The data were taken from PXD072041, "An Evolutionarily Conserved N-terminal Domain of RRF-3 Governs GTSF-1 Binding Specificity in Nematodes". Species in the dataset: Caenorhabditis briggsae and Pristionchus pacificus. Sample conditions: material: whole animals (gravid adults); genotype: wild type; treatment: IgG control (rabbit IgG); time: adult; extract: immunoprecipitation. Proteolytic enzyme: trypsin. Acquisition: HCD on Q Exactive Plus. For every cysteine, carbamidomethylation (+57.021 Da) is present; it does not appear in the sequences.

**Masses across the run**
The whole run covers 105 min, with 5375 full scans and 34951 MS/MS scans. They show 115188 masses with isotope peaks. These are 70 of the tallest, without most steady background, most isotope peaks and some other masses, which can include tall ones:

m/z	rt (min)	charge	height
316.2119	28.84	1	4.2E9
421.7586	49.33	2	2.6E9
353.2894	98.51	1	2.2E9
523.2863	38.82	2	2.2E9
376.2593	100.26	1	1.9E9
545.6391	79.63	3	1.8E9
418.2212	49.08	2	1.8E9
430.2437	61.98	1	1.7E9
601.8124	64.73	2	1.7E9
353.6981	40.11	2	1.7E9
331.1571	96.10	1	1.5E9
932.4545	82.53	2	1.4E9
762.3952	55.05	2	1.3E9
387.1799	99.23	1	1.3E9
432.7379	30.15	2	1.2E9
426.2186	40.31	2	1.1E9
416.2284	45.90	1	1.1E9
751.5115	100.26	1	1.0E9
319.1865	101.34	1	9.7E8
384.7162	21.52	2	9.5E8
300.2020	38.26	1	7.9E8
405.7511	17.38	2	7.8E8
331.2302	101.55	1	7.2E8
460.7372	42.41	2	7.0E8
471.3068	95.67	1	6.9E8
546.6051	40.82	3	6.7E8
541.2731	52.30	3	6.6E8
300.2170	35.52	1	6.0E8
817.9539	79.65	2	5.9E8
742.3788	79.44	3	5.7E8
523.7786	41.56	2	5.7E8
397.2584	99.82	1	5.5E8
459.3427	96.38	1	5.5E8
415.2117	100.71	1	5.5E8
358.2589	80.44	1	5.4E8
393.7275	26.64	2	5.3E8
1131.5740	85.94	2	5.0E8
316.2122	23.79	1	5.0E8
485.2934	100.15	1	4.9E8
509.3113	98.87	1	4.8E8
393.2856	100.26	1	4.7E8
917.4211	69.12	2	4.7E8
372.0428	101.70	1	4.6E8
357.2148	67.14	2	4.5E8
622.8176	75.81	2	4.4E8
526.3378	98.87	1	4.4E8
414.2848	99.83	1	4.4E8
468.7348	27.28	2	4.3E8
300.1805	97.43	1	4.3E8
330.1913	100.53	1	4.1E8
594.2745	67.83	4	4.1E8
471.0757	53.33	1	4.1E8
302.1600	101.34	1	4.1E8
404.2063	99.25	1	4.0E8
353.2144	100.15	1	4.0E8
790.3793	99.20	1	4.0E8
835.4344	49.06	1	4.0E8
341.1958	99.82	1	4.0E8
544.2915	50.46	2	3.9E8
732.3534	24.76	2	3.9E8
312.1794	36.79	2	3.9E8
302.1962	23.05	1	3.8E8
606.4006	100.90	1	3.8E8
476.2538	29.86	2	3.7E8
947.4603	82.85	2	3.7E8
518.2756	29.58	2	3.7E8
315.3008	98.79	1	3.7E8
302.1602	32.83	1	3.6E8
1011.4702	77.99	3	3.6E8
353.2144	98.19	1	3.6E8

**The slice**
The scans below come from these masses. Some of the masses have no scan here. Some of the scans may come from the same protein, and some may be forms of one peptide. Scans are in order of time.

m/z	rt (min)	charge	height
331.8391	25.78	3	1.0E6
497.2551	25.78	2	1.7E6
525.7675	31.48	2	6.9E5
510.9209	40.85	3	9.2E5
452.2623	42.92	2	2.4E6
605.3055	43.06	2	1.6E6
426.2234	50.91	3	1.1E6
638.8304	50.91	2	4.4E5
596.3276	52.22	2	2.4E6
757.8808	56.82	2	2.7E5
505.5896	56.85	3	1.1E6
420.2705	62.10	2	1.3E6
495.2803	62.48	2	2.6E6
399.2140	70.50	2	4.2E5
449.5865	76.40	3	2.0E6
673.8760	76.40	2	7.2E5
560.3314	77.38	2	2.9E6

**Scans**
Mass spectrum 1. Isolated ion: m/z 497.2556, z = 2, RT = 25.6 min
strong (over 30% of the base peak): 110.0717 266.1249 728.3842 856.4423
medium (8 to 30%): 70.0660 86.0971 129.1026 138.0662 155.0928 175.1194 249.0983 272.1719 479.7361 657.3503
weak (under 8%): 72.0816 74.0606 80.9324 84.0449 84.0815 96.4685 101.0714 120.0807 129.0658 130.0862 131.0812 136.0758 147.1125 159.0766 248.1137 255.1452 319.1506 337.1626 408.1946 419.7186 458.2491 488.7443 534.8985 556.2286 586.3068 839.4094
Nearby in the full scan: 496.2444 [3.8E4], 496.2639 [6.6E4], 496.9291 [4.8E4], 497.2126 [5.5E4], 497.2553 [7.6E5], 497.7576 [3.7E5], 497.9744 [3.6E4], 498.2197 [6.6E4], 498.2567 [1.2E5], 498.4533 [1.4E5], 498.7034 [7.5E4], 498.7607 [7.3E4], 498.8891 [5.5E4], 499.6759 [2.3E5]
Possible identities:
1. HQAAQWPR: 99%
Peak labels: 175.1194 y1; 272.1719 y2; 458.2491 y3; 586.3068 y4; 657.3503 y5; 728.3842 y6; 856.4423 y7; 266.1249 b2; 337.1626 b3; 408.1946 b4; 255.1452 y2-NH3; 839.4094 y7-NH3; 248.1137 b2-H2O; 249.0983 b2-NH3; 319.1506 b3-H2O; 488.7443 p-NH3^2; 70.0660 P immonium; 84.0449 Q-NH3 immonium; 101.0714 Q immonium; 110.0717 H immonium

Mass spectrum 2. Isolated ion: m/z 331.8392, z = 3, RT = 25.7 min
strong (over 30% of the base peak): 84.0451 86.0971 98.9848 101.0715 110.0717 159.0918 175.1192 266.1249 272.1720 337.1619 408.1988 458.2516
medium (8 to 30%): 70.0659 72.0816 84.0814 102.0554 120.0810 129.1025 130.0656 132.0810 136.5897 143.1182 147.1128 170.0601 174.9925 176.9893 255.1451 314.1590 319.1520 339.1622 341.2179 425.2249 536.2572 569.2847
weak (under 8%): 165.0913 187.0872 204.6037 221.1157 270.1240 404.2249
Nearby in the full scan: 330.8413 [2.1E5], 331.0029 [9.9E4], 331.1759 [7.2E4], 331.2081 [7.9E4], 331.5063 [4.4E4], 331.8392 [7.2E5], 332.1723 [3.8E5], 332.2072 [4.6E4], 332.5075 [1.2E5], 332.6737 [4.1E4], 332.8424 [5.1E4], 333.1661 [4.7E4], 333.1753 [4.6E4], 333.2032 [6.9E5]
The same neutral mass as scan 1, at another charge and at about the same time. The peaks in common include that scan's b2, b3, b4, y1, y2 and y3.
Possible identities:
1. HQAAQWPR: 99%
Peak labels: 175.1192 y1; 272.1720 y2; 136.5897 y2^2; 458.2516 y3; 266.1249 b2; 337.1619 b3; 408.1988 b4; 204.6037 b4^2; 536.2572 b5; 255.1451 y2-NH3; 221.1157 y3-NH3^2; 569.2847 y4-NH3; 319.1520 b3-H2O; 70.0659 P immonium; 84.0451 Q-NH3 immonium; 101.0715 Q immonium; 110.0717 H immonium; 159.0918 W immonium

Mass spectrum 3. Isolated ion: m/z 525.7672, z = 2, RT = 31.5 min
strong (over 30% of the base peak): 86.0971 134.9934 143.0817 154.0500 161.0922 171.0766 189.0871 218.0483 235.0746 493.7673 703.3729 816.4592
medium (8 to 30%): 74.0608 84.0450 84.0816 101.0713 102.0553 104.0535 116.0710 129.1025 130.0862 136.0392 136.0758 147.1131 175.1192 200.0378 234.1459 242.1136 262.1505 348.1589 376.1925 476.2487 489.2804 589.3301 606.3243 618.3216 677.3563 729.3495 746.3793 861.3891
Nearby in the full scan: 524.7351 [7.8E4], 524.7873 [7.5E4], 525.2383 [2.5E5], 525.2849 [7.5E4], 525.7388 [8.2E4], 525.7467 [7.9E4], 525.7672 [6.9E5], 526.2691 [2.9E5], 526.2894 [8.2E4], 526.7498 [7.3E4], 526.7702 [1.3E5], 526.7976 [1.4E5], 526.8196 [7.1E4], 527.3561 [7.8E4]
Possible identities:
1. SM[Oxidation]INLNQSK: 99%
Peak labels: 147.1131 y1; 234.1459 y2; 476.2487 y4; 589.3301 y5; 703.3729 y6; 816.4592 y7; 235.0746 b2; 348.1589 b3; 129.1025 y1-H2O; 130.0862 y1-NH3; 171.0766 b2-CH4SO; 493.7673 p-CH4SO^2; 84.0450 Q-NH3 immonium; 84.0816 K-NH3 immonium; 86.0971 L/I immonium; 101.0713 Q immonium; 104.0535 M immonium

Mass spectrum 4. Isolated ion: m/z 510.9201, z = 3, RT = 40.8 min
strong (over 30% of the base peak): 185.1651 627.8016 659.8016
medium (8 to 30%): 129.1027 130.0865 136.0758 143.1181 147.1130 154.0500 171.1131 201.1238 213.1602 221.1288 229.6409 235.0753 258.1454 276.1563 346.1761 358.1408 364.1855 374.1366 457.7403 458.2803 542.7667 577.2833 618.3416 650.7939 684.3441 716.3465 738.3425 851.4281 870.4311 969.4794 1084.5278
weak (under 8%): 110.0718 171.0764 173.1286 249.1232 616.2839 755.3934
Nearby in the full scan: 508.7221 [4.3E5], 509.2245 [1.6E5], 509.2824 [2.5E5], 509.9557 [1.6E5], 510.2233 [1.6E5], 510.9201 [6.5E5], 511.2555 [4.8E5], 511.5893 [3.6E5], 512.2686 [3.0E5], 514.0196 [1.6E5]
Possible identities:
1. VISM[Oxidation]DVDHTQLEK: 99%
Peak labels: 147.1130 y1; 276.1563 y2; 618.3416 y5; 870.4311 y7; 1084.5278 y9; 542.7667 y9^2; 616.2839 y10^2; 659.8016 y11^2; 716.3465 y12^2; 213.1602 b2; 129.1027 y1-H2O; 130.0865 y1-NH3; 258.1454 y2-H2O; 627.8016 y11-CH4SO^2; 650.7939 y11-H2O^2; 684.3441 y12-CH4SO^2; 185.1651 a2; 173.1286 internal-IS-CO; 201.1238 internal-IS; 235.0753 internal-SM[Oxidation]; 110.0718 H immonium

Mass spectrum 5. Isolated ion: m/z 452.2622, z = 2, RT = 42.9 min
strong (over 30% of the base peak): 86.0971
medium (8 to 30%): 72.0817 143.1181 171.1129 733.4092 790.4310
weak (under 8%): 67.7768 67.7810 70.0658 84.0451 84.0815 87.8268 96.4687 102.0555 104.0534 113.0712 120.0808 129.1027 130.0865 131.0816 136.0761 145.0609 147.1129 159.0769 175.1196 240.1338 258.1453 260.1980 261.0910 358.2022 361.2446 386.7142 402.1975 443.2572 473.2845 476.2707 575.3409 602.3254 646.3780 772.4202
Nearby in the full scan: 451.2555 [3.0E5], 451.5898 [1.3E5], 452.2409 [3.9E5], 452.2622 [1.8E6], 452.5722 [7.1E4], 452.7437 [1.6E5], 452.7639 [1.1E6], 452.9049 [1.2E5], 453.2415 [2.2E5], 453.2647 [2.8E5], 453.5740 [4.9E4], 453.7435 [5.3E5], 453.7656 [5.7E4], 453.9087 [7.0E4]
Possible identities:
1. LGSAVDTLK: 99%
Peak labels: 147.1129 y1; 260.1980 y2; 361.2446 y3; 476.2707 y4; 575.3409 y5; 646.3780 y6; 733.4092 y7; 790.4310 y8; 171.1129 b2; 258.1453 b3; 129.1027 y1-H2O; 130.0865 y1-NH3; 358.2022 y7-H2O^2; 772.4202 y8-H2O; 386.7142 y8-H2O^2; 240.1338 b3-H2O; 143.1181 a2; 443.2572 p-H2O^2; 131.0816 internal-SA-CO; 145.0609 internal-GS; 159.0769 internal-SA; 72.0817 V immonium; 84.0815 K-NH3 immonium; 86.0971 L/I immonium

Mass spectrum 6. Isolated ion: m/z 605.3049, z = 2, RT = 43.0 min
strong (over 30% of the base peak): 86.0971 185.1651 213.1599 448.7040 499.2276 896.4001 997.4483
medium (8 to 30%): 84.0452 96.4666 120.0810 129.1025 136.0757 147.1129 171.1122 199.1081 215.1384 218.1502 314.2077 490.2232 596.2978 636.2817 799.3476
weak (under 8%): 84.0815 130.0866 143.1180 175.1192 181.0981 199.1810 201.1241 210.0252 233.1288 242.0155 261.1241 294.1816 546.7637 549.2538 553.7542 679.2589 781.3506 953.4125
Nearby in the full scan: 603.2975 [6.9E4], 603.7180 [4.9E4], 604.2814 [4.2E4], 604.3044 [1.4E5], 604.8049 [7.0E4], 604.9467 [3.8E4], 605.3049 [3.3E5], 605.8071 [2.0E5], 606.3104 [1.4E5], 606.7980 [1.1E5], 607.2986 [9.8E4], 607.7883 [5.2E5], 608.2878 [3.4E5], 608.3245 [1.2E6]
Possible identities:
1. VLTPYSSEDAK: 99%
Peak labels: 147.1129 y1; 218.1502 y2; 549.2538 y5; 636.2817 y6; 799.3476 y7; 896.4001 y8; 448.7040 y8^2; 997.4483 y9; 499.2276 y9^2; 213.1599 b2; 314.2077 b3; 129.1025 y1-H2O; 130.0866 y1-NH3; 201.1241 y2-NH3; 490.2232 y9-H2O^2; 546.7637 y10-H2O^2; 185.1651 a2; 596.2978 p-H2O^2; 171.1122 internal-TP-CO; 181.0981 internal-TP-H2O; 199.1081 internal-TP; 215.1384 internal-LT; 233.1288 internal-PY-CO; 261.1241 internal-PY; 679.2589 internal-PYSSED; 84.0452 E-H2O immonium; 84.0815 K-NH3 immonium; 86.0971 L/I immonium; 136.0757 Y immonium

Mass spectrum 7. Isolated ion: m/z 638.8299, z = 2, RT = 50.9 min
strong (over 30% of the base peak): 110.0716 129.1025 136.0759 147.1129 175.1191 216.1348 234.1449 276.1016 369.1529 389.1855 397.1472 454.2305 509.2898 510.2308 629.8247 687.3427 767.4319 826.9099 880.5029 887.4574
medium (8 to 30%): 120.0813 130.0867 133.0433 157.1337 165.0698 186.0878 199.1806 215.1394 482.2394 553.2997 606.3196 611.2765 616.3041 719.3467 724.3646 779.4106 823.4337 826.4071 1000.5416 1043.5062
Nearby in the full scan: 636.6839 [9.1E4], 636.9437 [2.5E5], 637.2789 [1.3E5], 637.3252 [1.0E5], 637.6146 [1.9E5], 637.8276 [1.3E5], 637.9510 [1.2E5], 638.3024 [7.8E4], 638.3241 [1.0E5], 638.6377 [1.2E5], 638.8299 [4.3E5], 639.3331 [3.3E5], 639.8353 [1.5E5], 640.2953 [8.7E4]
Possible identities:
1. SGDHITLVGYSK: 99%
Peak labels: 147.1129 y1; 234.1449 y2; 454.2305 y4; 553.2997 y5; 767.4319 y7; 880.5029 y8; 509.2898 y9^2; 397.1472 b4; 510.2308 b5; 611.2765 b6; 724.3646 b7; 823.4337 b8; 1043.5062 b10; 129.1025 y1-H2O; 130.0867 y1-NH3; 216.1348 y2-H2O; 1000.5416 y9-NH3; 369.1529 a4; 482.2394 a5; 629.8247 p-H2O^2; 215.1394 internal-IT; 110.0716 H immonium; 136.0759 Y immonium

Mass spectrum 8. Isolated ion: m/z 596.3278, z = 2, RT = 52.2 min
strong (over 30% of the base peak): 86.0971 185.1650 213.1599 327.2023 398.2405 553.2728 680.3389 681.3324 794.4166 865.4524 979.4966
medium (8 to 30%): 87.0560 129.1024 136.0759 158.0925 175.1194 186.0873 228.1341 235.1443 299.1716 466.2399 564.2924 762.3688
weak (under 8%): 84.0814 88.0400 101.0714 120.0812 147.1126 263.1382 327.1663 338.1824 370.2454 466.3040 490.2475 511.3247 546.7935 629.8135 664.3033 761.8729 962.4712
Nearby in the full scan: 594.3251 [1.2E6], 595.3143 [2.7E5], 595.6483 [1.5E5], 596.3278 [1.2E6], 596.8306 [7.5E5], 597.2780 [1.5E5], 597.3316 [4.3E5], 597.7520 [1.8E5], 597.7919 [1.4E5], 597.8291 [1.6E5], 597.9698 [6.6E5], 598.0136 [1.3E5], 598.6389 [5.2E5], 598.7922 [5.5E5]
Possible identities:
1. VLNAIQSGAYR: 99%
Peak labels: 175.1194 y1; 338.1824 y2; 466.2399 y4; 553.2728 y5; 681.3324 y6; 794.4166 y7; 865.4524 y8; 979.4966 y9; 490.2475 y9^2; 546.7935 y10^2; 213.1599 b2; 327.2023 b3; 398.2405 b4; 511.3247 b5; 158.0925 y1-NH3; 664.3033 y6-NH3; 962.4712 y9-NH3; 185.1650 a2; 370.2454 a4; 186.0873 internal-NA; 228.1341 internal-LN; 299.1716 internal-LNA; 86.0971 L/I immonium; 87.0560 N immonium; 101.0714 Q immonium; 136.0759 Y immonium

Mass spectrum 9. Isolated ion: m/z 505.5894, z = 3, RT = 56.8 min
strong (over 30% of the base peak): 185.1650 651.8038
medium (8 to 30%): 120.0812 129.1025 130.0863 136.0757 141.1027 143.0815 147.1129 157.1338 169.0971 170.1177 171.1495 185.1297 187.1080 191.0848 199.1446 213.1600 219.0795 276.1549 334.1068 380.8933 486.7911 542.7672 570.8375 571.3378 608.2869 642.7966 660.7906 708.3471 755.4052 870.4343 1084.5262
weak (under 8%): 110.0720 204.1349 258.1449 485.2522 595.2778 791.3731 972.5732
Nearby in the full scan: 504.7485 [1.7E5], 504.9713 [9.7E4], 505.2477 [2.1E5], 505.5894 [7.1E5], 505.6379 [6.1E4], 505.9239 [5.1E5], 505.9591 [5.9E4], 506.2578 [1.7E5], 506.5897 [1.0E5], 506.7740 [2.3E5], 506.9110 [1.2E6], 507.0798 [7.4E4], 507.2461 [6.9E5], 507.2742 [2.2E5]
Compared with scan 4, the neutral mass is about 15.99 Da lighter. The peaks in common include that scan's b2, y1, y2, y7, y9 and y9^2. Moved by the same mass, divided by the ion's charge: scan 4's y10^2 to 608.2869, y11^2 to 651.8038, y12^2 to 708.3471.
Possible identities:
1. VISMDVDHTQLEK: 99%
Peak labels: 147.1129 y1; 276.1549 y2; 755.4052 y6; 870.4343 y7; 485.2522 y8^2; 1084.5262 y9; 542.7672 y9^2; 608.2869 y10^2; 651.8038 y11^2; 708.3471 y12^2; 213.1600 b2; 129.1025 y1-H2O; 130.0863 y1-NH3; 258.1449 y2-H2O; 642.7966 y11-H2O^2; 185.1650 a2; 191.0848 internal-SM-CO; 219.0795 internal-SM; 334.1068 internal-SMD; 110.0720 H immonium

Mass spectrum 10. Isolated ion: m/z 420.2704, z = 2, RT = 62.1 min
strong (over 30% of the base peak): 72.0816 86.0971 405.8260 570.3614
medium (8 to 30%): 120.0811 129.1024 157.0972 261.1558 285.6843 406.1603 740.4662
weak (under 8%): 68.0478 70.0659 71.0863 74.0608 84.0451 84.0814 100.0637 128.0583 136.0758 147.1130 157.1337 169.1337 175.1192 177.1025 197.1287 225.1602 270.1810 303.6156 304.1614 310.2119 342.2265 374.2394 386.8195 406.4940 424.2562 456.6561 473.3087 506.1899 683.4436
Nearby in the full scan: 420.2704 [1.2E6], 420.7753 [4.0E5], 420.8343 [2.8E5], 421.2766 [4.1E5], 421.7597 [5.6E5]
Possible identities:
1. VGLPVINK: 99%
Peak labels: 147.1130 y1; 261.1558 y2; 374.2394 y3; 473.3087 y4; 570.3614 y5; 285.6843 y5^2; 683.4436 y6; 342.2265 y6^2; 740.4662 y7; 157.0972 b2; 270.1810 b3; 129.1024 a2; 169.1337 internal-PV-CO; 197.1287 internal-PV; 310.2119 internal-LPV; 424.2562 internal-PVIN; 70.0659 P immonium; 72.0816 V immonium; 84.0814 K-NH3 immonium; 86.0971 L/I immonium

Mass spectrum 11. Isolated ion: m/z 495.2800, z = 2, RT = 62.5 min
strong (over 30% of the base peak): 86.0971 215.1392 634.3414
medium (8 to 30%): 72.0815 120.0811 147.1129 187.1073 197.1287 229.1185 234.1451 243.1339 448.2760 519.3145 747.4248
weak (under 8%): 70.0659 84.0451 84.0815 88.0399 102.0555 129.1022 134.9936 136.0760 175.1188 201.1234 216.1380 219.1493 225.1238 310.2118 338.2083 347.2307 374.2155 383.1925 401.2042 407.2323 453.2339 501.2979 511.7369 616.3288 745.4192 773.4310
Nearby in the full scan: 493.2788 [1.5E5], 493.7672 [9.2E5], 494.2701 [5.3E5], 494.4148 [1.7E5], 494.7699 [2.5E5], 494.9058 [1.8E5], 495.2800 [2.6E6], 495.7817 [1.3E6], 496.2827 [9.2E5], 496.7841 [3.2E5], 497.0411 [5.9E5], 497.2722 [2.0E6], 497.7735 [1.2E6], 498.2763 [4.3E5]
Possible identities:
1. ELLDATLSK: 99%
Peak labels: 147.1129 y1; 234.1451 y2; 347.2307 y3; 448.2760 y4; 519.3145 y5; 634.3414 y6; 747.4248 y7; 374.2155 y7^2; 243.1339 b2; 129.1022 y1-H2O; 616.3288 y6-H2O; 225.1238 b2-H2O; 338.2083 b3-H2O; 453.2339 b4-H2O; 102.0555 a1; 215.1392 a2; 201.1234 internal-LS; 229.1185 internal-LD; 401.2042 internal-LDAT; 84.0451 E-H2O immonium; 84.0815 K-NH3 immonium; 86.0971 L/I immonium; 88.0399 D immonium

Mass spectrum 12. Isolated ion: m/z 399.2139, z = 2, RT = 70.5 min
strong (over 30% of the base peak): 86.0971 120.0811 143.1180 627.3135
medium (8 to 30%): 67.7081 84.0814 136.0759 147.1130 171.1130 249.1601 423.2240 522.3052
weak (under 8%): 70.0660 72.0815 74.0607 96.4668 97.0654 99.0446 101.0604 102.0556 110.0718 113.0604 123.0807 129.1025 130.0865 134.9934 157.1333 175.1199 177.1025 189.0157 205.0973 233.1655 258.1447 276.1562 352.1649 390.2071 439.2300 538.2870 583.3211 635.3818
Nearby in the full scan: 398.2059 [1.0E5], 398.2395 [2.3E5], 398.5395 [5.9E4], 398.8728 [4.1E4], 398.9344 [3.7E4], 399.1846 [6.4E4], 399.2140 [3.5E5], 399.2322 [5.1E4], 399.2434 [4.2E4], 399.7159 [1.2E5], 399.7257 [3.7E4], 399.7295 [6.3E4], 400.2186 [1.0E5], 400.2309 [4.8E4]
Possible identities:
1. GLGFFEK: 45%
Peak labels: 147.1130 y1; 276.1562 y2; 423.2240 y3; 627.3135 y5; 171.1130 b2; 129.1025 y1-H2O; 130.0865 y1-NH3; 258.1447 y2-H2O; 143.1180 a2; 390.2071 p-H2O^2; 177.1025 internal-GF-CO; 205.0973 internal-GF; 352.1649 internal-GFF; 84.0814 K-NH3 immonium; 86.0971 L/I immonium; 102.0556 E immonium; 120.0811 F immonium

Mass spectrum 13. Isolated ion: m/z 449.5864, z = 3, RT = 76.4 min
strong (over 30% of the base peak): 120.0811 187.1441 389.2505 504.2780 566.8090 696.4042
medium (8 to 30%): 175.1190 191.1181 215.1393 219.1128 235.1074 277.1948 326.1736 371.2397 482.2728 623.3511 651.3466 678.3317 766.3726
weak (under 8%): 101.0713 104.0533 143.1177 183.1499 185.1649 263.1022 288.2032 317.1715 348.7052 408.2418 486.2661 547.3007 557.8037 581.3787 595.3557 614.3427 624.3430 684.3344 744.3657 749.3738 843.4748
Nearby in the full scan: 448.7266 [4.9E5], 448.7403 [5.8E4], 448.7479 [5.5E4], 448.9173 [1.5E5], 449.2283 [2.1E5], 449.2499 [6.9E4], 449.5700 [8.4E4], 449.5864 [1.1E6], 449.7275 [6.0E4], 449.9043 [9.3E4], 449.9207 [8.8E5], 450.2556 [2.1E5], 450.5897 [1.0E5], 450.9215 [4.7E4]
Possible identities:
1. TLRPLDFDTIR: 99%
Peak labels: 175.1190 y1; 288.2032 y2; 389.2505 y3; 504.2780 y4; 651.3466 y5; 326.1736 y5^2; 766.3726 y6; 566.8090 y9^2; 623.3511 y10^2; 215.1393 b2; 371.2397 b3; 581.3787 b5; 696.4042 b6; 348.7052 b6^2; 843.4748 b7; 486.2661 y4-H2O; 317.1715 y5-H2O^2; 557.8037 y9-H2O^2; 614.3427 y10-H2O^2; 187.1441 a2; 235.1074 internal-DF-CO; 263.1022 internal-DF; 482.2728 internal-RPLD; 120.0811 F immonium

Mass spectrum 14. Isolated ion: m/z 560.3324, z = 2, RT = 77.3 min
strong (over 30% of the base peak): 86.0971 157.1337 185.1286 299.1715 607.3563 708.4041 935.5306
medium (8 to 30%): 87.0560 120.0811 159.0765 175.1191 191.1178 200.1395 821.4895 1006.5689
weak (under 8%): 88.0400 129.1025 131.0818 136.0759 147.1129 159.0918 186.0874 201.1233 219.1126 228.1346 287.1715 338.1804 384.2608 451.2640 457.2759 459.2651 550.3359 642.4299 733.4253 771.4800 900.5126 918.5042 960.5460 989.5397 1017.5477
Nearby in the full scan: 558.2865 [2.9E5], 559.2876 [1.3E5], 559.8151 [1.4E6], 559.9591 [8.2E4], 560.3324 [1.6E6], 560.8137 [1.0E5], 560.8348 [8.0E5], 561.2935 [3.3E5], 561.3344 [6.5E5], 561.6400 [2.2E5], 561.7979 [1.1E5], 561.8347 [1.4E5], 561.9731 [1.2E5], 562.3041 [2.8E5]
Possible identities:
1. IANLTGVLYR: 99%
Peak labels: 175.1191 y1; 338.1804 y2; 451.2640 y3; 550.3359 y4; 607.3563 y5; 708.4041 y6; 821.4895 y7; 935.5306 y8; 1006.5689 y9; 185.1286 b2; 299.1715 b3; 918.5042 y8-NH3; 459.2651 y8-H2O^2; 989.5397 y9-NH3; 157.1337 a2; 131.0818 internal-TG-CO; 159.0765 internal-TG; 186.0874 internal-AN; 200.1395 internal-NL-CO; 228.1346 internal-NL; 86.0971 L/I immonium; 87.0560 N immonium; 136.0759 Y immonium

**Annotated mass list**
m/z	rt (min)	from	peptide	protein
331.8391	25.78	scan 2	HQAAQWPR	Innexin (A0A2A6BNM5)
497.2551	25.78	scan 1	HQAAQWPR	Innexin (A0A2A6BNM5)
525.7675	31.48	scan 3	SM[Oxidation]INLNQSK	Comt-4 (A0A2A6C3P1)
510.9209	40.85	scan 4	VISM[Oxidation]DVDHTQLEK	Comt-4 (A0A2A6C3P1)
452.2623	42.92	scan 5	LGSAVDTLK	Comt-4 (A0A2A6C3P1)
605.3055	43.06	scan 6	VLTPYSSEDAK	Pyruvate dehydrogenase E1 component subunit beta (A0A2A6BVV0)
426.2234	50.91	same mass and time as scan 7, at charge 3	SGDHITLVGYSK	Pyruvate dehydrogenase E1 component subunit beta (A0A2A6BVV0)
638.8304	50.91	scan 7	SGDHITLVGYSK	Pyruvate dehydrogenase E1 component subunit beta (A0A2A6BVV0)
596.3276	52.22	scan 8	VLNAIQSGAYR	Innexin (A0A2A6BNM5)
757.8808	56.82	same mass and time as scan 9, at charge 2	VISMDVDHTQLEK	Comt-4 (A0A2A6C3P1)
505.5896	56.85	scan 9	VISMDVDHTQLEK	Comt-4 (A0A2A6C3P1)
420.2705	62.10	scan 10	VGLPVINK	Comt-4 (A0A2A6C3P1)
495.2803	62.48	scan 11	ELLDATLSK	Comt-4 (A0A2A6C3P1)
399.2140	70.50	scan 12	GLGFFEK (only a guess)	Innexin (A0A2A6BNM5), if the peptide is right
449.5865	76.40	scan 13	TLRPLDFDTIR	Pyruvate dehydrogenase E1 component subunit beta (A0A2A6BVV0)
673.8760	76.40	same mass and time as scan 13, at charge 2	TLRPLDFDTIR	Pyruvate dehydrogenase E1 component subunit beta (A0A2A6BVV0)
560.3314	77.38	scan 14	IANLTGVLYR	Innexin (A0A2A6BNM5)

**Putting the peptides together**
- Scans 1, 2, 8 and 14: 3 peptides of Innexin (WBGene00206346, A0A2A6BNM5, Pristionchus pacificus). These scans cover residues 388-405 and 435-445 of its 506 residues. Scan 12 may belong here too.
- Scans 3, 4, 5, 9, 10 and 11: 5 peptides of Comt-4 (WBGene00095626, A0A2A6C3P1, Pristionchus pacificus). These scans cover residues 35-43, 61-69, 95-115 and 127-135 of its 262 residues.
- Scans 6, 7 and 13: 3 peptides of Pyruvate dehydrogenase E1 component subunit beta (WBGene00095747, A0A2A6BVV0, Pristionchus pacificus). These scans cover residues 167-177, 226-237 and 264-274 of its 354 residues.